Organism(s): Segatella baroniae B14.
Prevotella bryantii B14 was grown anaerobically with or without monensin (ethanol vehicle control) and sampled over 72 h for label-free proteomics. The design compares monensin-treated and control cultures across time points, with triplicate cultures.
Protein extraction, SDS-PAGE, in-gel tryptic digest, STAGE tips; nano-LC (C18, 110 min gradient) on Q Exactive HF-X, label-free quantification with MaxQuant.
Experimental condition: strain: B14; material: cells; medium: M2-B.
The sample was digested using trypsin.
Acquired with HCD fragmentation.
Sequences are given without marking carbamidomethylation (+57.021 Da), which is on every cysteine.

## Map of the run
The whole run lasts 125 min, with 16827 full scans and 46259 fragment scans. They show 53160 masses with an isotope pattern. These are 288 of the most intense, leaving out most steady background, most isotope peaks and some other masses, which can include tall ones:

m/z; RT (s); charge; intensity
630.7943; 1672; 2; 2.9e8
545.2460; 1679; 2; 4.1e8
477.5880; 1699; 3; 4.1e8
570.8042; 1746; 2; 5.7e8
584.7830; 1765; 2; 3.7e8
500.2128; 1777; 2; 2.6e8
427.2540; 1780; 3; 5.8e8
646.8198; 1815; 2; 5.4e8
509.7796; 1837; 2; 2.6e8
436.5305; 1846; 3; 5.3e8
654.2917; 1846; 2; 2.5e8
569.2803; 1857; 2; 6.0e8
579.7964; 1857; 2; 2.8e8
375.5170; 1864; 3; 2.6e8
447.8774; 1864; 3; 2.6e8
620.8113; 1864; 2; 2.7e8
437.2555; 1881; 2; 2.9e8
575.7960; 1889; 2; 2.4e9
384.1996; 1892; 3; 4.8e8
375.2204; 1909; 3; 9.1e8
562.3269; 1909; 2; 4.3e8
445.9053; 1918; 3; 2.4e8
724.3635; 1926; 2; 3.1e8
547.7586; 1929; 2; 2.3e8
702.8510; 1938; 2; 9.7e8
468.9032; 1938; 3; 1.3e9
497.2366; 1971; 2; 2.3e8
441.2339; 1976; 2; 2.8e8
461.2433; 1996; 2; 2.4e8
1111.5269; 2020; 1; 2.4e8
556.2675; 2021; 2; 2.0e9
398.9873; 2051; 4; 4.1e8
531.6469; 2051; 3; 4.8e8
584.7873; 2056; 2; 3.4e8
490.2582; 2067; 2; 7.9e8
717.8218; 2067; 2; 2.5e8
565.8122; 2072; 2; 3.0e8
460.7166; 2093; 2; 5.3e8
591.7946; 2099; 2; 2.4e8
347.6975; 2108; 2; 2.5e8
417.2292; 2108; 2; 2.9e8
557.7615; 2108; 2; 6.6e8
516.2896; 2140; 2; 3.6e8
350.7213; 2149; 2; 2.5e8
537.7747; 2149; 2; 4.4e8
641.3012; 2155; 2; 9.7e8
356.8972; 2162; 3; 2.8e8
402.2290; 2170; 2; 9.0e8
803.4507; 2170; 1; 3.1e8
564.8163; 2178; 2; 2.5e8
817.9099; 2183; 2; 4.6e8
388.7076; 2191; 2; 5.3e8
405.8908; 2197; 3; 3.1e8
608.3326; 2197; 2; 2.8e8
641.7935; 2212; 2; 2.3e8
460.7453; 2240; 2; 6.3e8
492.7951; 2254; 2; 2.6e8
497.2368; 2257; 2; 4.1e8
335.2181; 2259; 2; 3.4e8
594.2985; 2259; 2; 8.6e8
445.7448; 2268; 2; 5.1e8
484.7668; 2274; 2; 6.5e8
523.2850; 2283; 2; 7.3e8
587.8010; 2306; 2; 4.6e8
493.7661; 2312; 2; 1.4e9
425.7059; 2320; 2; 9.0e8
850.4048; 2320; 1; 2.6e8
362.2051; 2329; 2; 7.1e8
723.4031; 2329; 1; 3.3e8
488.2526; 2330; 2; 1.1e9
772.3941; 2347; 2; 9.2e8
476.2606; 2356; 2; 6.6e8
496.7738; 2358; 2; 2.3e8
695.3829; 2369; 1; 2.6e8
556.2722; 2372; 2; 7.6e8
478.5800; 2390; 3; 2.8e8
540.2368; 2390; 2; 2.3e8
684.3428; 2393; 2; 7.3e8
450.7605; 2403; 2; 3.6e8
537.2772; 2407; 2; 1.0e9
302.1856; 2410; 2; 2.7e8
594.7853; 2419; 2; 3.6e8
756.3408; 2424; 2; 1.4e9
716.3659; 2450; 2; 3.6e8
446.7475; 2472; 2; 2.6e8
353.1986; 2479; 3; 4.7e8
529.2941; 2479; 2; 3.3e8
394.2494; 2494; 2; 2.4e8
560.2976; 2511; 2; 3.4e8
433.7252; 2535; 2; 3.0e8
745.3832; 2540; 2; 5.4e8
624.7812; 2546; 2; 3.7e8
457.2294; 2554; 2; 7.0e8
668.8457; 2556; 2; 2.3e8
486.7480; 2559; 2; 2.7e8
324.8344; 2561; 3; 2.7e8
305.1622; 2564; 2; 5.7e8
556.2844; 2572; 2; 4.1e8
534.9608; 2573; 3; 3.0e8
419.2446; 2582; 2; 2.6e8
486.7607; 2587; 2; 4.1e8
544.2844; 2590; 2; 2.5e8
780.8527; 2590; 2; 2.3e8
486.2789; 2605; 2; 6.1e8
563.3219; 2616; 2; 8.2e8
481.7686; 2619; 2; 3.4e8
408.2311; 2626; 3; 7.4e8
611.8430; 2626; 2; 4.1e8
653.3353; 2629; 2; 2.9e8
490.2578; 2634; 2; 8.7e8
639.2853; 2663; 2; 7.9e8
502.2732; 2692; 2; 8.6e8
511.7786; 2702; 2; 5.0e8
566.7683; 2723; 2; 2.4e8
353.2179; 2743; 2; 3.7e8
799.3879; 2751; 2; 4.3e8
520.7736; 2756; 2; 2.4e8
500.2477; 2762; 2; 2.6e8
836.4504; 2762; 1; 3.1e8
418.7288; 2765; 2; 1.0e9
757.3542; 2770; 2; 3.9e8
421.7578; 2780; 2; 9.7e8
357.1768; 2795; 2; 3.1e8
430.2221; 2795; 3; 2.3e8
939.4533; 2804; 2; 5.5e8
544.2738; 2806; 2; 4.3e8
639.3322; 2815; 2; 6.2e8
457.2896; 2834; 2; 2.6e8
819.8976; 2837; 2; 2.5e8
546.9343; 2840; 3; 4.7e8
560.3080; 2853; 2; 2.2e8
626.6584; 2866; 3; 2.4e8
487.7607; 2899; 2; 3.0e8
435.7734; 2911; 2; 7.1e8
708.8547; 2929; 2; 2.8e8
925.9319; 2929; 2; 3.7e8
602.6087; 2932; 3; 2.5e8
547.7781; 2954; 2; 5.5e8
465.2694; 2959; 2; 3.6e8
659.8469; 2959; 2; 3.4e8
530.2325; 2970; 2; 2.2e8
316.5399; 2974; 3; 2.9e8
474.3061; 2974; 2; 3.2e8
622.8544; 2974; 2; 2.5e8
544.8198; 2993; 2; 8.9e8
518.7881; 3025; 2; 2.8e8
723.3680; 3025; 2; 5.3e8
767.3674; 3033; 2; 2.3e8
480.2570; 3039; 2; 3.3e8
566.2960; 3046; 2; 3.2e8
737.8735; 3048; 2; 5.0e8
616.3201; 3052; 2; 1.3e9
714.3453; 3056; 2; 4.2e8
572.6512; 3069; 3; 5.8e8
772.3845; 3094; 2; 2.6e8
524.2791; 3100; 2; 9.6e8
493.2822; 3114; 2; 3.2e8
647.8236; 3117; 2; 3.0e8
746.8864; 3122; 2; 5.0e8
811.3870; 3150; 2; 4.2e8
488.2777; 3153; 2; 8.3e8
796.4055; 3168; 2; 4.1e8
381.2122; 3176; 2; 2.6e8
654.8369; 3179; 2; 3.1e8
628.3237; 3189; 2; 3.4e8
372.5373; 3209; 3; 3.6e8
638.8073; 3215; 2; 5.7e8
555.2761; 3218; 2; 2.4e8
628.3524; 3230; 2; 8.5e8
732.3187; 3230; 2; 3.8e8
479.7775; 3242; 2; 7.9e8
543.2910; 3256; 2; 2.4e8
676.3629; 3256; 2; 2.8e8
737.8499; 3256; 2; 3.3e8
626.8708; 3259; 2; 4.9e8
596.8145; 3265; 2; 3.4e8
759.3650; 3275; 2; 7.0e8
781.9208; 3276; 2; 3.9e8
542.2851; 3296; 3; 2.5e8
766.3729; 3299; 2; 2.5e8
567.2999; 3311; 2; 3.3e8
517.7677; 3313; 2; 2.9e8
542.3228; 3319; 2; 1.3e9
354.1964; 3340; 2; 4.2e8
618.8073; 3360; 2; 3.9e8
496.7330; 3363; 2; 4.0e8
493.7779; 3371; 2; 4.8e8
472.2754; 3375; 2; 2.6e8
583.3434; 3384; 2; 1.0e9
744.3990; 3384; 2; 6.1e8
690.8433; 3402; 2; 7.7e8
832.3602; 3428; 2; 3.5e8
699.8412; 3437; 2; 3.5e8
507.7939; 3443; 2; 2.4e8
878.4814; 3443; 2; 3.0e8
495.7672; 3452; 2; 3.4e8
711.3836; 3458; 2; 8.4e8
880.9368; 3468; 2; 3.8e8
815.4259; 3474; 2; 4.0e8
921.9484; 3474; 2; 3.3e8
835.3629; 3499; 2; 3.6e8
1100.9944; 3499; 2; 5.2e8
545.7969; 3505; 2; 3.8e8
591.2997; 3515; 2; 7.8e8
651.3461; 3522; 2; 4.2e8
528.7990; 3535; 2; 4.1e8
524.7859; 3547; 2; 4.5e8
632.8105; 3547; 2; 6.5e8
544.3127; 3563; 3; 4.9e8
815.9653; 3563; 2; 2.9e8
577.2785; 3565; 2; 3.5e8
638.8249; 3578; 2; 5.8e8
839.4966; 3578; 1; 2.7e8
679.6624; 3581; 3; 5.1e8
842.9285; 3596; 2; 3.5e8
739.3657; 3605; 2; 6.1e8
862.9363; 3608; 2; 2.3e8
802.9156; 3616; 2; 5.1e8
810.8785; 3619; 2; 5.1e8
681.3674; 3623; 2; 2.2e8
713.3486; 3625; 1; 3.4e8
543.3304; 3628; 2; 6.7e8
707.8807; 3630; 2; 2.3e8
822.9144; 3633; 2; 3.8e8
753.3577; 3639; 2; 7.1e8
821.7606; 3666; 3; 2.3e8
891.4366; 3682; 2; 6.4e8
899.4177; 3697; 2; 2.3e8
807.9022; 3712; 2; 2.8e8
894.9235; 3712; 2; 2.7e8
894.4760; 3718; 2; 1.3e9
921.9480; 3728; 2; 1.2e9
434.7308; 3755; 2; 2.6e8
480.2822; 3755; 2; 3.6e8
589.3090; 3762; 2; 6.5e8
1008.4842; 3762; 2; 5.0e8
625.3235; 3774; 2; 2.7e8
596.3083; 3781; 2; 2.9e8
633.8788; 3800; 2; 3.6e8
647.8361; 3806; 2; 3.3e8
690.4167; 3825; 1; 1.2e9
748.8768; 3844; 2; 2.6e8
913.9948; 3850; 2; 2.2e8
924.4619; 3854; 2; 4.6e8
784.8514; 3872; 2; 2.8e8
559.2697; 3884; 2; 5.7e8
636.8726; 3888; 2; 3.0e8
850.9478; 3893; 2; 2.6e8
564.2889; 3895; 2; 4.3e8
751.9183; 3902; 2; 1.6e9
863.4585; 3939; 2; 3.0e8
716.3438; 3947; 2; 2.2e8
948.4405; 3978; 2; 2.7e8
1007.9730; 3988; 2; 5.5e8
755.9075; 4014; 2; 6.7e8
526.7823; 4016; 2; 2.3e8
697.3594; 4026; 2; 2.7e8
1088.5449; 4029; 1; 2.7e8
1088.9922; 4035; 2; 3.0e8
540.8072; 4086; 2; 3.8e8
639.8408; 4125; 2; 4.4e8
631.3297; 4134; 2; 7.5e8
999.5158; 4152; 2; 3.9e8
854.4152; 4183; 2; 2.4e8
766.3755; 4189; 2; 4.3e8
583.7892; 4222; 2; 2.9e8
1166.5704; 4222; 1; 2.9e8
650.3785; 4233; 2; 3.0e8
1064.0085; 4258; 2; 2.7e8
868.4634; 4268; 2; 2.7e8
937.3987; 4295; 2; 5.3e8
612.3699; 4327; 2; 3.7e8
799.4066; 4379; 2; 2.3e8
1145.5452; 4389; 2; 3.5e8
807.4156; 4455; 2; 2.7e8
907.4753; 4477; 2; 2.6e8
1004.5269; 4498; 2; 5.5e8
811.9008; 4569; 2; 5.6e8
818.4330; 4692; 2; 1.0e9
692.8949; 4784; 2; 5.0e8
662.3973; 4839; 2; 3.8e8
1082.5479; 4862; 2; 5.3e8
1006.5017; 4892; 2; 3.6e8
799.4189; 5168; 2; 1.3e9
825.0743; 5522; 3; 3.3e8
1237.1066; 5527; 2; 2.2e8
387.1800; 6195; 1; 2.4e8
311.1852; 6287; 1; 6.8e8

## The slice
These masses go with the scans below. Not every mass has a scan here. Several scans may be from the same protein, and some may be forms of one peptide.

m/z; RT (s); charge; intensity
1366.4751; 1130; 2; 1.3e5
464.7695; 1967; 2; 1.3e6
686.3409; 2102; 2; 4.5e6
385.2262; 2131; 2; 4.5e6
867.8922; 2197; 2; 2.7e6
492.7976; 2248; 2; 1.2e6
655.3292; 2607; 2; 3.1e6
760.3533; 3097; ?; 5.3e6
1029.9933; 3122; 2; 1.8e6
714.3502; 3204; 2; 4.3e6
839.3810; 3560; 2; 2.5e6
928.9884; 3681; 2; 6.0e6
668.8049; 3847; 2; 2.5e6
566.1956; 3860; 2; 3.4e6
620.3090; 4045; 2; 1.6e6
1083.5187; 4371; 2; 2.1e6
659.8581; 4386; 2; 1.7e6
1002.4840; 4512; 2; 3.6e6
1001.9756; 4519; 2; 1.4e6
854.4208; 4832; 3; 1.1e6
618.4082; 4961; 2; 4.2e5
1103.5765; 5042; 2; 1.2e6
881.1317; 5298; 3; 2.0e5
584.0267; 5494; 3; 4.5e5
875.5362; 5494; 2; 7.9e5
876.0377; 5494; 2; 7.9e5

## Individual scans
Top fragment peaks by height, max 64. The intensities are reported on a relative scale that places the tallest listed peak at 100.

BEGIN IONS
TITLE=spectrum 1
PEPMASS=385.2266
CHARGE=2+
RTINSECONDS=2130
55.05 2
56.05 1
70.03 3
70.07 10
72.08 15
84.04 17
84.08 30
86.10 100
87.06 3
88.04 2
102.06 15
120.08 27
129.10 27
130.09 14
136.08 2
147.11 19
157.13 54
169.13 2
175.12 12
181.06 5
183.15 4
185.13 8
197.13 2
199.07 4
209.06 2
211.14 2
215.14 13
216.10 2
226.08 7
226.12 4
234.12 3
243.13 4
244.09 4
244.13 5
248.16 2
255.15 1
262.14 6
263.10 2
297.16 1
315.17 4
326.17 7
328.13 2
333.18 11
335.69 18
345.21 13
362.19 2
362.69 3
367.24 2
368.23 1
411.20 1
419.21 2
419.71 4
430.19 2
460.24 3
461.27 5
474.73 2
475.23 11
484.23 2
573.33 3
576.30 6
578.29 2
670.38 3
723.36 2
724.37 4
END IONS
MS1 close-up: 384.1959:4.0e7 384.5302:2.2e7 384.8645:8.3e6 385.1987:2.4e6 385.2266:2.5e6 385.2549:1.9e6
Likeliest peptide: VPLDPTK
Conf.: 99%
Runners-up: n/a
From: Gliding motility protein SprA N-terminal domain-containing protein (PBR_1757, D8DYD6, Segatella baroniae)
Marked peaks: {"147.11": "y1 +K", "248.16": "y2 +T", "345.21": "y3 +P", "460.24": "y4 +D", "573.33": "y5 +L", "670.38": "y6 +P", "335.69": "y6²⁺", "197.13": "b2 +VP", "129.10": "y1-H2O", "130.09": "y1-NH3", "169.13": "a2", "326.17": "internal PLD", "70.07": "immonium P", "72.08": "immonium V", "84.08": "immonium K-NH3", "86.10": "immonium L/I", "88.04": "immonium D"}
Further peaks fit a co-eluting peptide: ALENFDKADK (3+), giving b2 185.13, y3 333.18, y4 461.27, y5 576.30, y6 723.36

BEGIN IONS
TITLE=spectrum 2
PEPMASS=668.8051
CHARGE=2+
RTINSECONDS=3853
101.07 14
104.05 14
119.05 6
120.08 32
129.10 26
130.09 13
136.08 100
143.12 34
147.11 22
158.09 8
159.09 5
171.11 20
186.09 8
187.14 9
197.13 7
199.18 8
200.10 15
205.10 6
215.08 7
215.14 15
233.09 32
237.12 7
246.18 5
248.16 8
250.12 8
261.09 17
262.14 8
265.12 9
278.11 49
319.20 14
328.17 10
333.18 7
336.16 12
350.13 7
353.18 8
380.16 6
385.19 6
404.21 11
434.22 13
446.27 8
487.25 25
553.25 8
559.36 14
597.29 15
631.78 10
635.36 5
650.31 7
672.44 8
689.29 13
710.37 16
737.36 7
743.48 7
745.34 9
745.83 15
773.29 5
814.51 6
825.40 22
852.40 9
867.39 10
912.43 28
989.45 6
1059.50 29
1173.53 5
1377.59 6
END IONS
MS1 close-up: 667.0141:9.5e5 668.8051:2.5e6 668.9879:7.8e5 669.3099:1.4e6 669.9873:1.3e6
Likeliest peptide: YNFSDLYDATK
Conf.: 99%
Runners-up: n/a
From: Gliding motility protein SprA N-terminal domain-containing protein (PBR_1757, D8DYD6, Segatella baroniae)
Marked peaks: {"147.11": "y1 +K", "248.16": "y2 +T", "319.20": "y3 +A", "434.22": "y4 +D", "597.29": "y5 +Y", "710.37": "y6 +L", "825.40": "y7 +D", "912.43": "y8 +S", "1059.50": "y9 +F", "1173.53": "y10 +N", "278.11": "b2 +YN", "129.10": "y1-H2O", "130.09": "y1-NH3", "261.09": "b2-NH3", "250.12": "a2", "350.13": "internal FSD", "120.08": "immonium F", "136.08": "immonium Y"}

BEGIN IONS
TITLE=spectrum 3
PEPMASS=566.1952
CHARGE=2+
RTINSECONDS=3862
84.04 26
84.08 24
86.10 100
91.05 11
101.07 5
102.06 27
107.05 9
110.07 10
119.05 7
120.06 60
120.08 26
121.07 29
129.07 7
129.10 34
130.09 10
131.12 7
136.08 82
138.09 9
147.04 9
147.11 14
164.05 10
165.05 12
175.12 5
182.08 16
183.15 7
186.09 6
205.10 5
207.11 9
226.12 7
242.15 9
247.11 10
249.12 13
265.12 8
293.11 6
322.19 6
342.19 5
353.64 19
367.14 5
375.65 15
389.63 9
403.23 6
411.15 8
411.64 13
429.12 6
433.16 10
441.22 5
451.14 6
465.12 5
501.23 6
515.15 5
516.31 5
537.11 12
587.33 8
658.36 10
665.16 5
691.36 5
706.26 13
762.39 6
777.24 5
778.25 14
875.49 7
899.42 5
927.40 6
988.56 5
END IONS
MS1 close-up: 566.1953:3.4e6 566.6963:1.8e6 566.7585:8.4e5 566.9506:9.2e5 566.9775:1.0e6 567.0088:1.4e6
Likeliest peptide: no peptide assigned

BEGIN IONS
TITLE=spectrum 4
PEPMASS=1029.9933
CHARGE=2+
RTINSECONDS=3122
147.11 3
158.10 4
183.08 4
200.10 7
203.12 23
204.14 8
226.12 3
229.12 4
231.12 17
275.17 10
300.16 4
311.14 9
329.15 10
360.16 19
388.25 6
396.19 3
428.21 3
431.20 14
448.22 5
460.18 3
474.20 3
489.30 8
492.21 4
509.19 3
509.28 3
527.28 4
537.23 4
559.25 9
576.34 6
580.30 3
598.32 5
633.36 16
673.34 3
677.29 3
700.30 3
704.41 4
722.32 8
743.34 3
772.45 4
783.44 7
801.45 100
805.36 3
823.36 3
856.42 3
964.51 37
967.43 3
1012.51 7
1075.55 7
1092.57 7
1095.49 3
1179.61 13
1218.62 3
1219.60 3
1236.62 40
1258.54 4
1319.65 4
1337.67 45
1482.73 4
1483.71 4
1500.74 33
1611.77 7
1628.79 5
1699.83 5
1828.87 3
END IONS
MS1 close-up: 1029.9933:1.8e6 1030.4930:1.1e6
Likeliest peptide: MVEAQYTGSQYPAGSTLAGK
Conf.: 99%
Runners-up: n/a
From: Gliding motility protein SprA N-terminal domain-containing protein (PBR_1757, D8DYD6, Segatella baroniae)
Marked peaks: {"147.11": "y1 +K", "204.14": "y2 +G", "275.17": "y3 +A", "388.25": "y4 +L", "489.30": "y5 +T", "576.34": "y6 +S", "633.36": "y7 +G", "801.45": "y9 +PA", "964.51": "y10 +Y", "1092.57": "y11 +Q", "1179.61": "y12 +S", "1236.62": "y13 +G", "1337.67": "y14 +T", "1500.74": "y15 +Y", "1628.79": "y16 +Q", "1699.83": "y17 +A", "1828.87": "y18 +E", "231.12": "b2 +MV", "360.16": "b3 +E", "431.20": "b4 +A", "559.25": "b5 +Q", "722.32": "b6 +Y", "823.36": "b7 +T", "967.43": "b9 +GS", "1095.49": "b10 +Q", "1258.54": "b11 +Y", "783.44": "y9-H2O", "1075.55": "y11-NH3", "1218.62": "y13-H2O", "1219.60": "y13-NH3", "1319.65": "y14-H2O", "1482.73": "y15-H2O", "1483.71": "y15-NH3", "1611.77": "y16-NH3", "805.36": "b7-H2O", "203.12": "a2", "200.10": "internal AQ", "226.12": "internal PAG", "229.12": "internal VE", "300.16": "internal VEA", "311.14": "internal EAQ-H2O", "329.15": "internal EAQ", "428.21": "internal VEAQ", "492.21": "internal EAQY", "527.28": "internal PAGSTL"}

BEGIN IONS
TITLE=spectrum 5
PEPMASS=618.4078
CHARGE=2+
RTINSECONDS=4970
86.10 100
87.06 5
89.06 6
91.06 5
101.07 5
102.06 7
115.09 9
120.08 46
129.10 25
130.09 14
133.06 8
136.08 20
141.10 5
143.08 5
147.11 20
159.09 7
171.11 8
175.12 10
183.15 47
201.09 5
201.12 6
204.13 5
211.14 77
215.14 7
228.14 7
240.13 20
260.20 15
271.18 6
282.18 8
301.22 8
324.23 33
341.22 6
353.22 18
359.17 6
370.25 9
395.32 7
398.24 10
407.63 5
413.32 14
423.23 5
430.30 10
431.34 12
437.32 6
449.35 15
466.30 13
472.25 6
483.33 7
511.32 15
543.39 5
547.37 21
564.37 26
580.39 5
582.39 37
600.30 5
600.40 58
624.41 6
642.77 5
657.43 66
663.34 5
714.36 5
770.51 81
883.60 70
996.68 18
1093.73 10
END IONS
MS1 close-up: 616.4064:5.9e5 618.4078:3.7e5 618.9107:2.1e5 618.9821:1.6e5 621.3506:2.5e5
Likeliest peptide: AAPLILGGLGILK
Conf.: 99%
Runners-up: n/a
From: ThiJ/PfpI family protein (thiJ, D8DTD7, Segatella baroniae)
Marked peaks: {"147.11": "y1 +K", "260.20": "y2 +L", "430.30": "y4 +GI", "543.39": "y5 +L", "600.40": "y6 +G", "657.43": "y7 +G", "770.51": "y8 +L", "883.60": "y9 +I", "996.68": "y10 +L", "1093.73": "y11 +P", "547.37": "y11²⁺", "143.08": "b2 +AA", "240.13": "b3 +P", "353.22": "b4 +L", "466.30": "b5 +I", "129.10": "y1-H2O", "130.09": "y1-NH3", "115.09": "a2", "171.11": "internal LG", "183.15": "internal PL-CO", "211.14": "internal PL", "228.14": "internal LGG", "282.18": "internal APL", "324.23": "internal PLI", "341.22": "internal ILGG", "86.10": "immonium L/I"}

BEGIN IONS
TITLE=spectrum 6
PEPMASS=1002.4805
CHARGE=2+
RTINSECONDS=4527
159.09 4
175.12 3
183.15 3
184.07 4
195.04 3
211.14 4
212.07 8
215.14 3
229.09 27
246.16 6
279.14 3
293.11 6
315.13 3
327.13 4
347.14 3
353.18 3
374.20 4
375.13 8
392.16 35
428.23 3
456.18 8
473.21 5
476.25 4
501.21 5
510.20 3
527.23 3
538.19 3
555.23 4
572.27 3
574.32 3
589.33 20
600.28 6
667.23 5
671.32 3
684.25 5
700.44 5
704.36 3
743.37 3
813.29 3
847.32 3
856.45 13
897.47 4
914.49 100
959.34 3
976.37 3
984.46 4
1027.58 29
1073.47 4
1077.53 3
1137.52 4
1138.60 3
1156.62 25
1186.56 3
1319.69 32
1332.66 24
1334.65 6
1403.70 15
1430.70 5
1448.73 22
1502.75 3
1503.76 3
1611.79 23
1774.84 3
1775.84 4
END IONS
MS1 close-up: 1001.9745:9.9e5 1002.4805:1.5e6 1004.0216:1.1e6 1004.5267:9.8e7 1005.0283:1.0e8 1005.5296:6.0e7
Likeliest peptide: NNYYEYEIPLDLTEAR selected as M+1
Conf.: 99%
Runners-up: n/a
From: Gliding motility protein SprA N-terminal domain-containing protein (PBR_1757, D8DYD6, Segatella baroniae)
Marked peaks: {"175.12": "y1 +R", "246.16": "y2 +A", "476.25": "y4 +TE", "589.33": "y5 +L", "704.36": "y6 +D", "914.49": "y8 +PL", "1027.58": "y9 +I", "1156.62": "y10 +E", "1319.69": "y11 +Y", "1448.73": "y12 +E", "1611.79": "y13 +Y", "229.09": "b2 +NN", "392.16": "b3 +Y", "555.23": "b4 +Y", "976.37": "b7 +EYE", "897.47": "y8-NH3", "1138.60": "y10-H2O", "212.07": "b2-NH3", "375.13": "b3-NH3", "538.19": "b4-NH3", "667.23": "b5-NH3", "959.34": "b7-NH3", "527.23": "a4", "183.15": "internal IP-CO", "211.14": "internal IP", "215.14": "internal LT", "293.11": "internal YE", "327.13": "internal YY", "456.18": "internal YYE"}

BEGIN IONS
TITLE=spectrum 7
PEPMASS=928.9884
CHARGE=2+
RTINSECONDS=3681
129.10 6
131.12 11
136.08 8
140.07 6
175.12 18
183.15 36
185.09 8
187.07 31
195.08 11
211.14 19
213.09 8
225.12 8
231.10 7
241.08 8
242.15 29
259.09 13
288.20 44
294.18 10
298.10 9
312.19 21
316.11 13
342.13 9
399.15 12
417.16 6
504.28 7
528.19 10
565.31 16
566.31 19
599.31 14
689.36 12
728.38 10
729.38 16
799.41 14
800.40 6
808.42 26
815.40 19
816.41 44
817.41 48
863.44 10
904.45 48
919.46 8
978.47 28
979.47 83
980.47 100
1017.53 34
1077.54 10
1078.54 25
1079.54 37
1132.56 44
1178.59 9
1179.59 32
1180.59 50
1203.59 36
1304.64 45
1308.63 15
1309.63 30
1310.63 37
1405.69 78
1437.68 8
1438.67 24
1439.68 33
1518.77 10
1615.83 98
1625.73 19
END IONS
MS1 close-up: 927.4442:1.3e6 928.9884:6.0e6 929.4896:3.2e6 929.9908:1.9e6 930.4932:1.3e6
Likeliest peptide: IQPITTADLSQNATDLR
Conf.: 99%
Runners-up: n/a
From: Gliding motility protein SprA N-terminal domain-containing protein (PBR_1757, D8DYD6, Segatella baroniae)
Marked peaks: {"175.12": "y1 +R", "288.20": "y2 +L", "504.28": "y4 +TD", "689.36": "y6 +NA", "817.41": "y7 +Q", "904.45": "y8 +S", "1017.53": "y9 +L", "1132.56": "y10 +D", "1203.59": "y11 +A", "1304.64": "y12 +T", "1405.69": "y13 +T", "1518.77": "y14 +I", "1615.83": "y15 +P", "808.42": "y15²⁺", "242.15": "b2 +IQ", "800.40": "y7-NH3", "863.44": "y16-H2O²⁺", "225.12": "b2-NH3", "294.18": "internal PIT-H2O", "312.19": "internal PIT", "599.31": "internal PITTAD"}

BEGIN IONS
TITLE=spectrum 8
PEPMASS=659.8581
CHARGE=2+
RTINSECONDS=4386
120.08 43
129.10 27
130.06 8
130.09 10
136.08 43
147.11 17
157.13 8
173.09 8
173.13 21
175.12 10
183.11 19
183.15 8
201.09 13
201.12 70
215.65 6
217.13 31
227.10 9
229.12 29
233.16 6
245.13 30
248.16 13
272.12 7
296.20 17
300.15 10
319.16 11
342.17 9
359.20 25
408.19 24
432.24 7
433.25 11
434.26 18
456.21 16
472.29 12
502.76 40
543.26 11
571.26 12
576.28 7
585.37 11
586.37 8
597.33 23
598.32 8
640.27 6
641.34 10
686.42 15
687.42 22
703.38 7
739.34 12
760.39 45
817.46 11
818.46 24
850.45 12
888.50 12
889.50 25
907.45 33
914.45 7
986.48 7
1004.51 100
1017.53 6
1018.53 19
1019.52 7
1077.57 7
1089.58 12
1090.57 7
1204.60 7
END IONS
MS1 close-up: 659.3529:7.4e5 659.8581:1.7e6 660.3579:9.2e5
Likeliest peptide: ISIPFYYSVTK selected as M+1
Conf.: 99%
Runners-up: n/a
From: Gliding motility protein SprA N-terminal domain-containing protein (PBR_1757, D8DYD6, Segatella baroniae)
Marked peaks: {"147.11": "y1 +K", "248.16": "y2 +T", "434.26": "y4 +SV", "597.33": "y5 +Y", "760.39": "y6 +Y", "907.45": "y7 +F", "1004.51": "y8 +P", "502.76": "y8²⁺", "201.12": "b2 +IS", "129.10": "y1-H2O", "130.09": "y1-NH3", "183.11": "b2-H2O", "296.20": "b3-H2O", "703.38": "b6-H2O", "173.13": "a2", "217.13": "internal PF-CO", "245.13": "internal PF", "408.19": "internal PFY", "571.26": "internal PFYY", "120.08": "immonium F", "136.08": "immonium Y"}

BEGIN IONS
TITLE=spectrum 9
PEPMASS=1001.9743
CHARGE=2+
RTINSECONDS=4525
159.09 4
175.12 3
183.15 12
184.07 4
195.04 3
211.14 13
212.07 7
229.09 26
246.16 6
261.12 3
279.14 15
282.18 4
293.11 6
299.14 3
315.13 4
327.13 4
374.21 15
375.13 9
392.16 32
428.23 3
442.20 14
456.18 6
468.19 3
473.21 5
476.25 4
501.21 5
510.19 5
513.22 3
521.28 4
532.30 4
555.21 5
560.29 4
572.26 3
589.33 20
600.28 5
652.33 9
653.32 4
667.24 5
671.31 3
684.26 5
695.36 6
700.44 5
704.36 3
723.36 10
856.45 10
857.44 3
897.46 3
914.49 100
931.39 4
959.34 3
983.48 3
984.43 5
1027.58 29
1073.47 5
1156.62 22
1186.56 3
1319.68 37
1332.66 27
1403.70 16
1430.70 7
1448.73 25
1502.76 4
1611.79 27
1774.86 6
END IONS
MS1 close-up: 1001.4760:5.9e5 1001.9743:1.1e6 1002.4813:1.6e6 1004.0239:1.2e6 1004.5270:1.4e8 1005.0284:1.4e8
Likeliest peptide: NNYYEYEIPLDLTEAR
Conf.: 99%
Runners-up: n/a
From: Gliding motility protein SprA N-terminal domain-containing protein (PBR_1757, D8DYD6, Segatella baroniae)
Marked peaks: {"175.12": "y1 +R", "246.16": "y2 +A", "476.25": "y4 +TE", "589.33": "y5 +L", "704.36": "y6 +D", "914.49": "y8 +PL", "1027.58": "y9 +I", "1156.62": "y10 +E", "1319.68": "y11 +Y", "1448.73": "y12 +E", "1611.79": "y13 +Y", "1774.86": "y14 +Y", "229.09": "b2 +NN", "392.16": "b3 +Y", "684.26": "b5 +YE", "1430.70": "y12-H2O", "212.07": "b2-NH3", "375.13": "b3-NH3", "667.24": "b5-NH3", "959.34": "b7-NH3", "183.15": "internal IP-CO", "211.14": "internal IP", "293.11": "internal YE", "299.14": "internal YY-CO", "327.13": "internal YY", "456.18": "internal YYE"}
Further peaks fit a co-eluting peptide: AGADWVAPSAMMDGQIAAIK (2+), giving b4 315.13, b5 501.21, b6 600.28, b7 671.31, y7 700.44, y13 1332.66, y14 1403.70

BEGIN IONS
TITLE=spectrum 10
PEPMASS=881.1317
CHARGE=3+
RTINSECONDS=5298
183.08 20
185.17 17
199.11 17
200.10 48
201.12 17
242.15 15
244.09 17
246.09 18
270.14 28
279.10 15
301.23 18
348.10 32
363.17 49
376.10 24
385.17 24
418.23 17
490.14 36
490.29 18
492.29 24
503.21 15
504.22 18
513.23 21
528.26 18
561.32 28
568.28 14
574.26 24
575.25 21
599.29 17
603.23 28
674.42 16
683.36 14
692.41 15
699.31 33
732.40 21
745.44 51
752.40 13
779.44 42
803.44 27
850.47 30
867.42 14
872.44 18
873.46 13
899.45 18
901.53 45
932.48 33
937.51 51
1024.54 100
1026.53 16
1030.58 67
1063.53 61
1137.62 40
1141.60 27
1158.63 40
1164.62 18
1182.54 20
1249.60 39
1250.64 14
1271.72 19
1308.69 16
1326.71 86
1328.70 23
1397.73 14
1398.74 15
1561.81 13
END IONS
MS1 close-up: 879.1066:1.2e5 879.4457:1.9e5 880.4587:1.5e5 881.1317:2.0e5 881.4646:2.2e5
Likeliest peptide: LVEAGNVSFPSNSSLISSASSLFGLR selected as M+2
Conf.: 90%
Runners-up: n/a
From: Gliding motility protein SprA N-terminal domain-containing protein (PBR_1757, D8DYD6, Segatella baroniae)
Marked peaks: {"492.29": "y4", "692.41": "y6 +SL", "779.44": "y7 +S", "850.47": "y8 +A", "937.51": "y9 +S", "1024.54": "y10 +S", "1137.62": "y11 +I", "683.36": "b7", "752.40": "b8-H2O", "899.45": "b9-H2O", "185.17": "a2"}

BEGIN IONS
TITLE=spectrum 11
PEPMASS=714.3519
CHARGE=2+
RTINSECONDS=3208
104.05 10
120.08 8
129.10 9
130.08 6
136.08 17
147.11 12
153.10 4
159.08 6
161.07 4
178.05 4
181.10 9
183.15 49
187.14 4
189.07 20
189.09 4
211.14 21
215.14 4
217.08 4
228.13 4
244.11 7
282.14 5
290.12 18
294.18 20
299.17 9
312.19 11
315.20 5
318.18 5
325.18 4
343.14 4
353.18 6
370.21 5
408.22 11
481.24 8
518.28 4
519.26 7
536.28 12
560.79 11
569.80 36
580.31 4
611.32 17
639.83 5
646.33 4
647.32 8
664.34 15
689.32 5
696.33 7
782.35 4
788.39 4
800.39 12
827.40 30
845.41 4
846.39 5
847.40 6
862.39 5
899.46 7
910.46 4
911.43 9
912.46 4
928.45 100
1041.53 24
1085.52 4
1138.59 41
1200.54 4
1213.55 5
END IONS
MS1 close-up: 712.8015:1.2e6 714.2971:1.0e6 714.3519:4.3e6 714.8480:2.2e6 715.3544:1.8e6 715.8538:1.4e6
Likeliest peptide: MGTPITYQQNFK
Conf.: 99%
Runners-up: n/a
From: Gliding motility protein SprA N-terminal domain-containing protein (PBR_1757, D8DYD6, Segatella baroniae)
Marked peaks: {"147.11": "y1 +K", "294.18": "y2 +F", "408.22": "y3 +N", "536.28": "y4 +Q", "664.34": "y5 +Q", "827.40": "y6 +Y", "928.45": "y7 +T", "1041.53": "y8 +I", "1138.59": "y9 +P", "569.80": "y9²⁺", "189.07": "b2 +MG", "290.12": "b3 +T", "129.10": "y1-H2O", "130.08": "y1-NH3", "519.26": "y4-NH3", "647.32": "y5-NH3", "911.43": "y7-NH3", "560.79": "y9-H2O²⁺", "611.32": "y10-H2O²⁺", "639.83": "y11-H2O²⁺", "161.07": "a2", "159.08": "internal GT", "183.15": "internal PI-CO", "187.14": "internal IT-CO", "211.14": "internal PI", "215.14": "internal IT", "312.19": "internal TPI", "104.05": "immonium M", "120.08": "immonium F", "136.08": "immonium Y"}

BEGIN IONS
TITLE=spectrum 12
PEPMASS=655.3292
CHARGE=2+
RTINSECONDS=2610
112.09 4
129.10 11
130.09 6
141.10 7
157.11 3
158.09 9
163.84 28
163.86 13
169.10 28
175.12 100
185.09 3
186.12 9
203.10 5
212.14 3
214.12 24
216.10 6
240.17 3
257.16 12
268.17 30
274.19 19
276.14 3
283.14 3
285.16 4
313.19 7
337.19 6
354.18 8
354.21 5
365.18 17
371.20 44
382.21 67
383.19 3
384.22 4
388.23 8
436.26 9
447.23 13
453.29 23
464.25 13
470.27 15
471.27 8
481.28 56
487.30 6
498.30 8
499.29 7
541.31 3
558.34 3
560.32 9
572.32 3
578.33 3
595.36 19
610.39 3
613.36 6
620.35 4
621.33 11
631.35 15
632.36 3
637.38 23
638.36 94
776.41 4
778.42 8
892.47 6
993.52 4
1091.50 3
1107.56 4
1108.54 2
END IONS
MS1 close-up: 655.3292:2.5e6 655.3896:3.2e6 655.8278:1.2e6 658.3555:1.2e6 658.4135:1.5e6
Likeliest peptide: TTNTNFAISNAR
Conf.: 99%
Runners-up: n/a
From: Gliding motility protein SprA N-terminal domain-containing protein (PBR_1757, D8DYD6, Segatella baroniae)
Marked peaks: {"175.12": "y1 +R", "447.23": "y4 +SNA", "560.32": "y5 +I", "631.35": "y6 +A", "778.42": "y7 +F", "892.47": "y8 +N", "993.52": "y9 +T", "1107.56": "y10 +N", "203.10": "b2 +TT", "157.11": "y1-H2O", "158.09": "y1-NH3", "185.09": "b2-H2O", "112.09": "immonium R-NH3"}

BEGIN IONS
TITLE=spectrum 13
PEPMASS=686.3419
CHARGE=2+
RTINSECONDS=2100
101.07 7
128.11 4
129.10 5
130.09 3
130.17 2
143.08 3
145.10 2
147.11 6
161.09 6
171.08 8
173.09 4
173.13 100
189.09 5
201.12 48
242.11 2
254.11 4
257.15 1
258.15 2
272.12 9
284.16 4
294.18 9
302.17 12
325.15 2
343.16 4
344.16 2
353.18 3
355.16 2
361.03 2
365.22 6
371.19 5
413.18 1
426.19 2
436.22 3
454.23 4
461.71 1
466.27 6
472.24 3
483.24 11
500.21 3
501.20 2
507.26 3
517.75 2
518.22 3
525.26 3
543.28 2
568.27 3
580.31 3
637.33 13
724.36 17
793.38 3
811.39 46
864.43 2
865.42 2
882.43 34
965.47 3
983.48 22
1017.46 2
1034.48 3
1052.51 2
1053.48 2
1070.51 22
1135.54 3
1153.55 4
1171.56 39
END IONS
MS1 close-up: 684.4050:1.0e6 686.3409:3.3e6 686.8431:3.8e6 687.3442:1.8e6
Likeliest peptide: TVTSTASSGNTAFK
Conf.: 99%
Runners-up: n/a
From: Gliding motility protein SprA N-terminal domain-containing protein (PBR_1757, D8DYD6, Segatella baroniae)
Marked peaks: {"147.11": "y1 +K", "294.18": "y2 +F", "365.22": "y3 +A", "466.27": "y4 +T", "580.31": "y5 +N", "637.33": "y6 +G", "724.36": "y7 +S", "811.39": "y8 +S", "882.43": "y9 +A", "983.48": "y10 +T", "1070.51": "y11 +S", "1171.56": "y12 +T", "201.12": "b2 +TV", "302.17": "b3 +T", "129.10": "y1-H2O", "130.09": "y1-NH3", "793.38": "y8-H2O", "864.43": "y9-H2O", "965.47": "y10-H2O", "483.24": "y10-H2O²⁺", "1052.51": "y11-H2O", "1053.48": "y11-NH3", "1153.55": "y12-H2O", "284.16": "b3-H2O", "371.19": "b4-H2O", "472.24": "b5-H2O", "543.28": "b6-H2O", "173.13": "a2", "145.10": "internal TA-CO", "161.09": "internal TS-CO", "171.08": "internal TS-H2O", "173.09": "internal TA", "189.09": "internal TS", "344.16": "internal GNTA"}

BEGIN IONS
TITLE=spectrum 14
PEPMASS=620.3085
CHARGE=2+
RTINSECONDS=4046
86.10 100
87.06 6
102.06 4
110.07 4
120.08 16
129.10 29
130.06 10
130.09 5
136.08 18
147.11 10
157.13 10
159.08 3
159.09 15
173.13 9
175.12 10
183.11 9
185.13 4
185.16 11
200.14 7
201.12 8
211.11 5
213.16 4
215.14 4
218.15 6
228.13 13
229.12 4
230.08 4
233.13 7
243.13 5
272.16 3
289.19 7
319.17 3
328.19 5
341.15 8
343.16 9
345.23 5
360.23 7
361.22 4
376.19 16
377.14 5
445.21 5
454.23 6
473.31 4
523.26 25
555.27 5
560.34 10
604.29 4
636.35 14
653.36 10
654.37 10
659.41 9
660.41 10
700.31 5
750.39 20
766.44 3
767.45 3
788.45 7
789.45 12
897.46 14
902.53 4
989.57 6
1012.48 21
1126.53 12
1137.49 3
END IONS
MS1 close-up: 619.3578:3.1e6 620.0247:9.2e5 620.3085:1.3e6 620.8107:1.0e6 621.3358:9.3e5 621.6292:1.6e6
Likeliest peptide: INDFNLFGGSR
Conf.: 99%
Runners-up: n/a
From: Gliding motility protein SprA N-terminal domain-containing protein (PBR_1757, D8DYD6, Segatella baroniae)
Marked peaks: {"175.12": "y1 +R", "319.17": "y3 +GS", "376.19": "y4 +G", "523.26": "y5 +F", "636.35": "y6 +L", "750.39": "y7 +N", "897.46": "y8 +F", "1012.48": "y9 +D", "1126.53": "y10 +N", "228.13": "b2 +IN", "343.16": "b3 +D", "211.11": "b2-NH3", "200.14": "a2", "230.08": "internal ND", "377.14": "internal NDF", "86.10": "immonium L/I", "87.06": "immonium N", "120.08": "immonium F"}
Further peaks fit a co-eluting peptide: ALKPENITSLEVSLAAAK (3+), giving y1 147.11, b2 185.13, y2 218.15, y3 289.19, y4 360.23, y6 560.34, b6 653.36, y7 659.41, b7 766.44, y8 788.45

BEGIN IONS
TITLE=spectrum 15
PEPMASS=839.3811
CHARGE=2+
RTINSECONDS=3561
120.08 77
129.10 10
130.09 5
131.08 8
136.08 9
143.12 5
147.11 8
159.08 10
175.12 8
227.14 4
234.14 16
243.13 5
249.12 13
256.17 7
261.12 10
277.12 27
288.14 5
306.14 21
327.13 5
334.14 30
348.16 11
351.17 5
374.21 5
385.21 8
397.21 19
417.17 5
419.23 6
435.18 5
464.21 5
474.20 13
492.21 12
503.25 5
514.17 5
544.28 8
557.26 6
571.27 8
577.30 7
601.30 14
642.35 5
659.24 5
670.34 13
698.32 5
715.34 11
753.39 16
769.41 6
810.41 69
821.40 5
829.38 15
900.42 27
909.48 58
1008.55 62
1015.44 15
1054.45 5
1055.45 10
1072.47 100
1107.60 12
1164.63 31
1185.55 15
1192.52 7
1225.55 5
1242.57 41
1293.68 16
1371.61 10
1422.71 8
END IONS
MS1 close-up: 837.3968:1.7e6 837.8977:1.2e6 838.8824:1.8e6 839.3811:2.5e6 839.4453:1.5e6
Likeliest peptide: SAFEGIGDANNGFYSK selected as M+1
Conf.: 99%
Runners-up: n/a
From: Gliding motility protein SprA N-terminal domain-containing protein (PBR_1757, D8DYD6, Segatella baroniae)
Marked peaks: {"147.11": "y1 +K", "234.14": "y2 +S", "397.21": "y3 +Y", "544.28": "y4 +F", "601.30": "y5 +G", "715.34": "y6 +N", "829.38": "y7 +N", "900.42": "y8 +A", "1015.44": "y9 +D", "1072.47": "y10 +G", "1185.55": "y11 +I", "1242.57": "y12 +G", "1371.61": "y13 +E", "159.08": "b2 +SA", "306.14": "b3 +F", "435.18": "b4 +E", "492.21": "b5 +G", "129.10": "y1-H2O", "130.09": "y1-NH3", "698.32": "y6-NH3", "1054.45": "y10-H2O", "1055.45": "y10-NH3", "1225.55": "y12-NH3", "288.14": "b3-H2O", "417.17": "b4-H2O", "474.20": "b5-H2O", "131.08": "a2", "464.21": "a5", "249.12": "internal FE-CO", "277.12": "internal FE", "334.14": "internal FEG", "120.08": "immonium F", "136.08": "immonium Y"}

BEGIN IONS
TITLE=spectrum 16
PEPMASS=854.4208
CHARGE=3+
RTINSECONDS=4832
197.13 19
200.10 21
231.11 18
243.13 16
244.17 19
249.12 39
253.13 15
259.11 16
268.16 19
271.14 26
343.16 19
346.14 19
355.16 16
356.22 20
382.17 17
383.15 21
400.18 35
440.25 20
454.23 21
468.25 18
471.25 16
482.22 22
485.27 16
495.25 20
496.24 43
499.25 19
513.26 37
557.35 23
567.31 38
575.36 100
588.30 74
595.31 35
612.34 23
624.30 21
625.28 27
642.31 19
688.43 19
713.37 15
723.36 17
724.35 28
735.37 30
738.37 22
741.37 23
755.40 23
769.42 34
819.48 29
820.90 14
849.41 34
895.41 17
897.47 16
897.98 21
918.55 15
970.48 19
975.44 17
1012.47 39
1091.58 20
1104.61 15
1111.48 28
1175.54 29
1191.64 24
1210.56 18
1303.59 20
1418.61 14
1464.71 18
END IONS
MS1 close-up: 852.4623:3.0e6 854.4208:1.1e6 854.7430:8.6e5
Likeliest peptide: EFSATETPVDKYSADVMIPAFLK selected as M+2
Conf.: 90%
Runners-up: n/a
From: Gliding motility protein SprA N-terminal domain-containing protein (PBR_1757, D8DYD6, Segatella baroniae)
Marked peaks: {"575.36": "y5", "688.43": "y6 +I", "819.48": "y7 +M", "918.55": "y8 +V", "1104.61": "y10 +AD", "1191.64": "y11 +S", "897.47": "y16²⁺", "259.11": "b2-H2O", "346.14": "b3-H2O", "249.12": "a2", "897.98": "y16²⁺ M+1"}

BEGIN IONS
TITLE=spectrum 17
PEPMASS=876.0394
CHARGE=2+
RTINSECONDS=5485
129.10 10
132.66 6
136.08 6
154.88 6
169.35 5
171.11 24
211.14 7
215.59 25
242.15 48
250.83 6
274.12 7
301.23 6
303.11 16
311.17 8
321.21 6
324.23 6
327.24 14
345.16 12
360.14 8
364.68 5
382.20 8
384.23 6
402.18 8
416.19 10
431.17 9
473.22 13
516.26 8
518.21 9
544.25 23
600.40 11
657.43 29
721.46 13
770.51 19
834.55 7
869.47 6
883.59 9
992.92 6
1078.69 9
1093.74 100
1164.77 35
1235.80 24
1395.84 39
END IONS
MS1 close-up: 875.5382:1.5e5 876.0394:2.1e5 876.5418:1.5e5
Likeliest peptide: IGAICAAPLILGGLGILK selected as M+1
Conf.: 99%
Runners-up: n/a
From: ThiJ/PfpI family protein (thiJ, D8DTD7, Segatella baroniae)
Marked peaks: {"600.40": "y6", "657.43": "y7 +G", "770.51": "y8 +L", "883.59": "y9 +I", "1093.74": "y11 +PL", "1164.77": "y12 +A", "1235.80": "y13 +A", "1395.84": "y14 +C", "171.11": "b2 +IG", "242.15": "b3 +A", "129.10": "y1-H2O", "211.14": "internal PL", "274.12": "internal IC", "303.11": "internal CAA", "324.23": "internal PLI", "345.16": "internal AIC", "402.18": "internal GAIC", "416.19": "internal AICA"}

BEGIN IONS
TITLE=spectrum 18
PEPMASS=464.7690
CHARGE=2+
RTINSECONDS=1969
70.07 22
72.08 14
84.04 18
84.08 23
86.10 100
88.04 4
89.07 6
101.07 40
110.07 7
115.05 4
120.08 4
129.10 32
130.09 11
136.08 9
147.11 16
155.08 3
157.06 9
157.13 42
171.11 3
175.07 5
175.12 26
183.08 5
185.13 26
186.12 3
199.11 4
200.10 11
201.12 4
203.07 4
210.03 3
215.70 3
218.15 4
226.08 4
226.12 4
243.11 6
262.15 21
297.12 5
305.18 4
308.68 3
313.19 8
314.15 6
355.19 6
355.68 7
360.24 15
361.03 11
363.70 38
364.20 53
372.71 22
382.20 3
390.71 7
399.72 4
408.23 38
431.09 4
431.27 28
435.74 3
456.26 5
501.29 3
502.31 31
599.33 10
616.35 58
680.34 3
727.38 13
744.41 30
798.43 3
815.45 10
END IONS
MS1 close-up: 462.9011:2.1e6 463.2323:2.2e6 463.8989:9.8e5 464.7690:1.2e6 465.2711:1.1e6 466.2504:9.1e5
Likeliest peptide: LAQNAAGKR
Conf.: 99%
Runners-up: n/a
From: ThiJ/PfpI family protein (thiJ, D8DTD7, Segatella baroniae)
Marked peaks: {"175.12": "y1 +R", "360.24": "y3 +GK", "431.27": "y4 +A", "502.31": "y5 +A", "616.35": "y6 +N", "308.68": "y6²⁺", "744.41": "y7 +Q", "372.71": "y7²⁺", "815.45": "y8 +A", "408.23": "y8²⁺", "185.13": "b2 +LA", "313.19": "b3 +Q", "599.33": "y6-NH3", "727.38": "y7-NH3", "364.20": "y7-NH3²⁺", "798.43": "y8-NH3", "399.72": "y8-NH3²⁺", "157.13": "a2", "456.26": "parent-NH3²⁺", "186.12": "internal GK", "200.10": "internal AQ", "243.11": "internal QN", "314.15": "internal AQN", "84.04": "immonium Q-NH3", "84.08": "immonium K-NH3", "86.10": "immonium L/I", "101.07": "immonium Q"}

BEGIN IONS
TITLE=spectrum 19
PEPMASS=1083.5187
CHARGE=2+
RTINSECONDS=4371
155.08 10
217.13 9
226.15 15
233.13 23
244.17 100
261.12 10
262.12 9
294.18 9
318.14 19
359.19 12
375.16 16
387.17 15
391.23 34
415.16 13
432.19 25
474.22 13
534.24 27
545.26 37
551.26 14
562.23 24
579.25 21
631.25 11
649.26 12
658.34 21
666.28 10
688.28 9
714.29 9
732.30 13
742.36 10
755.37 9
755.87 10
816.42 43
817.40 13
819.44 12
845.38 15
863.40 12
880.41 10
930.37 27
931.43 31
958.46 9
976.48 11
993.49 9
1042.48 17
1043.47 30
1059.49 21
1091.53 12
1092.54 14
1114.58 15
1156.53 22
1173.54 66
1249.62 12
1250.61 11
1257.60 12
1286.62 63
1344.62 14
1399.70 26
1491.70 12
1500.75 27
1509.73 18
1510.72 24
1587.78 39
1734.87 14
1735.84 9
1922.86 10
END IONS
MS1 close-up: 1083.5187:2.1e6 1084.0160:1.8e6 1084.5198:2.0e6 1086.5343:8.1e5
Likeliest peptide: GPYNFSTLLNQDGTLADDPK
Conf.: 99%
Runners-up: n/a
From: Gliding motility protein SprA N-terminal domain-containing protein (PBR_1757, D8DYD6, Segatella baroniae)
Marked peaks: {"244.17": "y2 +PK", "359.19": "y3 +D", "474.22": "y4 +D", "545.26": "y5 +A", "658.34": "y6 +L", "816.42": "y8 +GT", "931.43": "y9 +D", "1059.49": "y10 +Q", "1173.54": "y11 +N", "1286.62": "y12 +L", "1399.70": "y13 +L", "1500.75": "y14 +T", "1587.78": "y15 +S", "1734.87": "y16 +F", "155.08": "b2 +GP", "318.14": "b3 +Y", "432.19": "b4 +N", "579.25": "b5 +F", "666.28": "b6 +S", "880.41": "b8 +TL", "993.49": "b9 +L", "1922.86": "b18", "226.15": "y2-H2O", "742.36": "y7-NH3", "1042.48": "y10-NH3", "415.16": "b4-NH3", "562.23": "b5-NH3", "649.26": "b6-NH3", "863.40": "b8-NH3", "976.48": "b9-NH3", "551.26": "a5", "233.13": "internal PY-CO", "261.12": "internal PY", "262.12": "internal NF", "375.16": "internal PYN"}

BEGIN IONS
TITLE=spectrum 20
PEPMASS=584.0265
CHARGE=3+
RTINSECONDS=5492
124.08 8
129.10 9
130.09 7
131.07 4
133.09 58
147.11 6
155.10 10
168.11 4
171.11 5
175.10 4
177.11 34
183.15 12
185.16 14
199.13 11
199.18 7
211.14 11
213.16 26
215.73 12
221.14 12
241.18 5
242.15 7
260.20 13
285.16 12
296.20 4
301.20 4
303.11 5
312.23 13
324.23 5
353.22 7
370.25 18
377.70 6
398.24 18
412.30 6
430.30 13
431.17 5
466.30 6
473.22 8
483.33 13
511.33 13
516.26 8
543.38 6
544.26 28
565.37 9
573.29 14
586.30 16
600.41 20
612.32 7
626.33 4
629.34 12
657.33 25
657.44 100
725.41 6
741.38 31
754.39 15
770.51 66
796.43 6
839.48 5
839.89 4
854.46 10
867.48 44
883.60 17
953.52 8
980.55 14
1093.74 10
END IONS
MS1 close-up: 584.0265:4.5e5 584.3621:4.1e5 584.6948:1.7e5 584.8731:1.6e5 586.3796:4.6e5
Compared with scan 5, this peptide measures about 514.26 Da heavier. The peaks in common include that scan's y2, y4, y5, y6, y7, y8, y9 and y11. Moved by the same mass: scan 5's b2 to 657.33 (b7 here), b3 to 754.39 (b8 here), b4 to 867.48 (b9 here), b5 to 980.55 (b10 here).
Likeliest peptide: IGAICAAPLILGGLGILK
Conf.: 99%
Runners-up: n/a
From: ThiJ/PfpI family protein (thiJ, D8DTD7, Segatella baroniae)
Marked peaks: {"147.11": "y1 +K", "260.20": "y2 +L", "430.30": "y4 +GI", "543.38": "y5 +L", "600.41": "y6 +G", "657.44": "y7 +G", "770.51": "y8 +L", "883.60": "y9 +I", "1093.74": "y11 +PL", "171.11": "b2 +IG", "242.15": "b3 +A", "586.30": "b6 +ICA", "657.33": "b7 +A", "754.39": "b8 +P", "867.48": "b9 +L", "980.55": "b10 +I", "129.10": "y1-H2O", "130.09": "y1-NH3", "629.34": "a7", "839.48": "a9", "183.15": "internal PL-CO", "211.14": "internal PL", "285.16": "internal GGLG", "303.11": "internal CAA", "324.23": "internal PLI", "353.22": "internal AAPL"}

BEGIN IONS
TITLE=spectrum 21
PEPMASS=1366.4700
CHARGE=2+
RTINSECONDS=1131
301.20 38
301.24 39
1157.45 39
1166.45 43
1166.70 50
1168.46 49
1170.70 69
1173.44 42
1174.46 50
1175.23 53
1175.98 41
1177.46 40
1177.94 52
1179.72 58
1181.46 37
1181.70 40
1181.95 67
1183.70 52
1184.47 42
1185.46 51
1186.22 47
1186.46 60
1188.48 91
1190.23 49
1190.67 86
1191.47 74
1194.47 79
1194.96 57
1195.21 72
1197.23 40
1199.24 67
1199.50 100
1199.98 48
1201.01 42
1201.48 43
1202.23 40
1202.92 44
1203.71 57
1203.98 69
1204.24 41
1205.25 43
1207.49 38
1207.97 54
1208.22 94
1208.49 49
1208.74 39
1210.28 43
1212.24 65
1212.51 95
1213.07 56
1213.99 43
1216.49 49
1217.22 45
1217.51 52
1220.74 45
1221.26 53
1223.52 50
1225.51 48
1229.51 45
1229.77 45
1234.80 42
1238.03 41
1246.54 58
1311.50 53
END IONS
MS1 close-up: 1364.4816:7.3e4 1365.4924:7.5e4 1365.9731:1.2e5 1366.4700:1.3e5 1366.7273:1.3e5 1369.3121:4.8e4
Likeliest peptide: unknown

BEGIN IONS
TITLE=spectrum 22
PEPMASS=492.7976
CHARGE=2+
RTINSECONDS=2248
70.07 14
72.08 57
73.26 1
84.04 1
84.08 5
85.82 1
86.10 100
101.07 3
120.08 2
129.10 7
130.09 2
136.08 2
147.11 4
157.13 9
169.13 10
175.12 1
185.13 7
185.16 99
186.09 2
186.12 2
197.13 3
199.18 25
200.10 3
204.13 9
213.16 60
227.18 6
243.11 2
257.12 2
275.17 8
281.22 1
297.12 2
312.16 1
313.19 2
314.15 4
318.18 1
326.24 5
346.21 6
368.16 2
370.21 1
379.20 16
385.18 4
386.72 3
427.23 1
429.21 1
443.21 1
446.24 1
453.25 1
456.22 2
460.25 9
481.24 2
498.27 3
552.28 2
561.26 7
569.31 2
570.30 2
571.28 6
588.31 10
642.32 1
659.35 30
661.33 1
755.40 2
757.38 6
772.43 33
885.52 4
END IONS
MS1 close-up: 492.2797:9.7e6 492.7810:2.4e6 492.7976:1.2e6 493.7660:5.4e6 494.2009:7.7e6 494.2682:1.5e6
Likeliest peptide: VLLAQNAAGK
Conf.: 90%
Runners-up: n/a
From: ThiJ/PfpI family protein (thiJ, D8DTD7, Segatella baroniae)
Marked peaks: {"147.11": "y1 +K", "204.13": "y2 +G", "275.17": "y3 +A", "346.21": "y4 +A", "460.25": "y5 +N", "588.31": "y6 +Q", "659.35": "y7 +A", "772.43": "y8 +L", "386.72": "y8²⁺", "885.52": "y9 +L", "213.16": "b2 +VL", "326.24": "b3 +L", "129.10": "y1-H2O", "130.09": "y1-NH3", "186.12": "y2-H2O", "571.28": "y6-NH3", "642.32": "y7-NH3", "755.40": "y8-NH3", "185.16": "a2", "157.13": "internal LA-CO", "185.13": "internal LA", "186.09": "internal NA", "200.10": "internal AQ", "243.11": "internal QN", "257.12": "internal NAA", "313.19": "internal LAQ", "314.15": "internal AQN", "385.18": "internal AQNA", "427.23": "internal LAQN", "72.08": "immonium V", "84.04": "immonium Q-NH3", "84.08": "immonium K-NH3", "86.10": "immonium L/I", "101.07": "immonium Q"}
Further peaks fit a co-eluting peptide: LIPVDQNGK (2+), giving b2 227.18, y3 318.18, y4 446.24, y5 561.26, y7 757.38

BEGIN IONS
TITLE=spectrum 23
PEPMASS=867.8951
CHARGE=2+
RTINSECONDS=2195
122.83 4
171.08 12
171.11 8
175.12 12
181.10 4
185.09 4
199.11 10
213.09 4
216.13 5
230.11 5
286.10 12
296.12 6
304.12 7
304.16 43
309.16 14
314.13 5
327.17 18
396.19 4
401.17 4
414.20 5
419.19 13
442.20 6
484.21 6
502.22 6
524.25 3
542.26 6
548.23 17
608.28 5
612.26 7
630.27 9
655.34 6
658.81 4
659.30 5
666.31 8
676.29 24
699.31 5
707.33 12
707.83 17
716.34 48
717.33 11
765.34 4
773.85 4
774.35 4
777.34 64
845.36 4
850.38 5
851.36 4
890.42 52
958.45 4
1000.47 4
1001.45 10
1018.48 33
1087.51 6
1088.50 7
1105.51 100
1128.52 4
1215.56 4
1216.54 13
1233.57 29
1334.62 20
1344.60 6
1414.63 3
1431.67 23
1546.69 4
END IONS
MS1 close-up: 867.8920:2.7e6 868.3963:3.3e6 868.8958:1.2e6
Likeliest peptide: STDPTQSQLTQEDER
Conf.: 99%
Runners-up: n/a
From: Gliding motility protein SprA N-terminal domain-containing protein (PBR_1757, D8DYD6, Segatella baroniae)
Marked peaks: {"175.12": "y1 +R", "304.16": "y2 +E", "419.19": "y3 +D", "548.23": "y4 +E", "676.29": "y5 +Q", "777.34": "y6 +T", "890.42": "y7 +L", "1018.48": "y8 +Q", "1105.51": "y9 +S", "1233.57": "y10 +Q", "1334.62": "y11 +T", "1431.67": "y12 +P", "716.34": "y12²⁺", "1546.69": "y13 +D", "773.85": "y13²⁺", "304.12": "b3 +STD", "401.17": "b4 +P", "502.22": "b5 +T", "630.27": "b6 +Q", "845.36": "b8 +SQ", "958.45": "b9 +L", "1000.47": "y8-H2O", "1001.45": "y8-NH3", "1087.51": "y9-H2O", "1215.56": "y10-H2O", "1216.54": "y10-NH3", "608.28": "y10-H2O²⁺", "658.81": "y11-H2O²⁺", "659.30": "y11-NH3²⁺", "1414.63": "y12-NH3", "707.33": "y12-H2O²⁺", "707.83": "y12-NH3²⁺", "765.34": "y13-NH3²⁺", "171.08": "b2-H2O", "286.10": "b3-H2O", "484.21": "b5-H2O", "612.26": "b6-H2O", "171.11": "internal PT-CO", "181.10": "internal PT-H2O", "185.09": "internal DP-CO", "199.11": "internal PT", "213.09": "internal DP", "230.11": "internal TQ", "296.12": "internal TDP-H2O", "309.16": "internal PTQ-H2O", "314.13": "internal TDP", "327.17": "internal PTQ", "442.20": "internal DPTQ", "542.26": "internal PTQSQ", "655.34": "internal PTQSQL", "774.35": "y13²⁺ M+1"}

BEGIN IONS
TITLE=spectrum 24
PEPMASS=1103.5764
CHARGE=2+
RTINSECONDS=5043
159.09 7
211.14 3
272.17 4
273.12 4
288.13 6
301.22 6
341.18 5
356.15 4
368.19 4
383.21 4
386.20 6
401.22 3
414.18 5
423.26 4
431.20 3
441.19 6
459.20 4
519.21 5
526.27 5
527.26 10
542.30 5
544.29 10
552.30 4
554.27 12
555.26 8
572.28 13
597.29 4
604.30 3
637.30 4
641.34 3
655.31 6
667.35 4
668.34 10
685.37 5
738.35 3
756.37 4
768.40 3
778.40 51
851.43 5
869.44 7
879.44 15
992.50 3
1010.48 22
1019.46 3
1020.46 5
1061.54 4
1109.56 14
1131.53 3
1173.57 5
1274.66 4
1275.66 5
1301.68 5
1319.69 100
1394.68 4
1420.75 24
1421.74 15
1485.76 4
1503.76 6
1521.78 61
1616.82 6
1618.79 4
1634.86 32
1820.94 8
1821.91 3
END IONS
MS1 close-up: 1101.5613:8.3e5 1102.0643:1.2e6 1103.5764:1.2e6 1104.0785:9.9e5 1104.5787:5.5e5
Likeliest peptide: IGNTWITTPIVMTPEEYLK
Conf.: 99%
Runners-up: n/a
From: Gliding motility protein SprA N-terminal domain-containing protein (PBR_1757, D8DYD6, Segatella baroniae)
Marked peaks: {"423.26": "y3 +YLK", "552.30": "y4 +E", "778.40": "y6 +PE", "879.44": "y7 +T", "1010.48": "y8 +M", "1109.56": "y9 +V", "1319.69": "y11 +PI", "1420.75": "y12 +T", "1521.78": "y13 +T", "1634.86": "y14 +I", "1820.94": "y15 +W", "386.20": "b4", "572.28": "b5 +W", "685.37": "b6 +I", "1301.68": "y11-H2O", "1503.76": "y13-H2O", "368.19": "b4-H2O", "554.27": "b5-H2O", "555.26": "b5-NH3", "667.35": "b6-H2O", "668.34": "b6-NH3", "768.40": "b7-H2O", "869.44": "b8-H2O", "544.29": "a5", "211.14": "internal PI", "273.12": "internal GNT", "288.13": "internal TW", "356.15": "internal PEE", "383.21": "internal TWI-H2O", "401.22": "internal TWI", "459.20": "internal GNTW", "519.21": "internal PEEY", "542.30": "internal PIVMT", "159.09": "immonium W"}

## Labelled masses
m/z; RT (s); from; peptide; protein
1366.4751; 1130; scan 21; unknown; -
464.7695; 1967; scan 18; LAQNAAGKR; thiJ
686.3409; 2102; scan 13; TVTSTASSGNTAFK; Gliding motility protein SprA N-terminal domain-containing protein (D8DYD6)
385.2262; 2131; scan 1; VPLDPTK; Gliding motility protein SprA N-terminal domain-containing protein (D8DYD6)
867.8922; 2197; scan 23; STDPTQSQLTQEDER; Gliding motility protein SprA N-terminal domain-containing protein (D8DYD6)
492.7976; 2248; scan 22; VLLAQNAAGK; thiJ
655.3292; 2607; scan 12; TTNTNFAISNAR; Gliding motility protein SprA N-terminal domain-containing protein (D8DYD6)
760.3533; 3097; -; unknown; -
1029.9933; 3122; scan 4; MVEAQYTGSQYPAGSTLAGK; Gliding motility protein SprA N-terminal domain-containing protein (D8DYD6)
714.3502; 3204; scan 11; MGTPITYQQNFK; Gliding motility protein SprA N-terminal domain-containing protein (D8DYD6)
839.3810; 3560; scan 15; SAFEGIGDANNGFYSK selected as M+1; Gliding motility protein SprA N-terminal domain-containing protein (D8DYD6)
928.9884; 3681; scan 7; IQPITTADLSQNATDLR; Gliding motility protein SprA N-terminal domain-containing protein (D8DYD6)
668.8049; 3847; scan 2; YNFSDLYDATK; Gliding motility protein SprA N-terminal domain-containing protein (D8DYD6)
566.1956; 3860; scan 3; unknown; -
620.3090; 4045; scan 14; INDFNLFGGSR; Gliding motility protein SprA N-terminal domain-containing protein (D8DYD6)
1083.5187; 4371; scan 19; GPYNFSTLLNQDGTLADDPK; Gliding motility protein SprA N-terminal domain-containing protein (D8DYD6)
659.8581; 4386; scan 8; ISIPFYYSVTK selected as M+1; Gliding motility protein SprA N-terminal domain-containing protein (D8DYD6)
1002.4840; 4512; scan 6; NNYYEYEIPLDLTEAR selected as M+1; Gliding motility protein SprA N-terminal domain-containing protein (D8DYD6)
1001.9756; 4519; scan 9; NNYYEYEIPLDLTEAR; Gliding motility protein SprA N-terminal domain-containing protein (D8DYD6)
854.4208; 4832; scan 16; EFSATETPVDKYSADVMIPAFLK selected as M+2; Gliding motility protein SprA N-terminal domain-containing protein (D8DYD6)
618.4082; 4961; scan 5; AAPLILGGLGILK; thiJ
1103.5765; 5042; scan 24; IGNTWITTPIVMTPEEYLK; Gliding motility protein SprA N-terminal domain-containing protein (D8DYD6)
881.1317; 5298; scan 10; LVEAGNVSFPSNSSLISSASSLFGLR selected as M+2; Gliding motility protein SprA N-terminal domain-containing protein (D8DYD6)
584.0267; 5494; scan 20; IGAICAAPLILGGLGILK; thiJ
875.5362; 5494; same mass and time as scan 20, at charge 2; IGAICAAPLILGGLGILK; thiJ
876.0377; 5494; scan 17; IGAICAAPLILGGLGILK selected as M+1; thiJ

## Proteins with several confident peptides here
- Scans 1, 2, 4, 6, 7, 8, 9, 10, 11, 12, 13, 14, 15, 16, 19, 23 and 24: 16 peptides of Gliding motility protein SprA N-terminal domain-containing protein (PBR_1757, D8DYD6, Segatella baroniae). These scans cover residues 62-78, 102-120, 253-278, 622-632, 942-961, 1178-1184, 1306-1320, 1384-1399, 1569-1579, 1619-1630, 1806-1817, 2184-2199, 2214-2256, 2405-2415 and 2469-2482 of its 2532 residues.
- Scans 5, 17, 18, 20 and 22: 4 peptides of ThiJ/PfpI family protein (thiJ, D8DTD7, Segatella baroniae). These scans cover residues 89-117 of its 122 residues.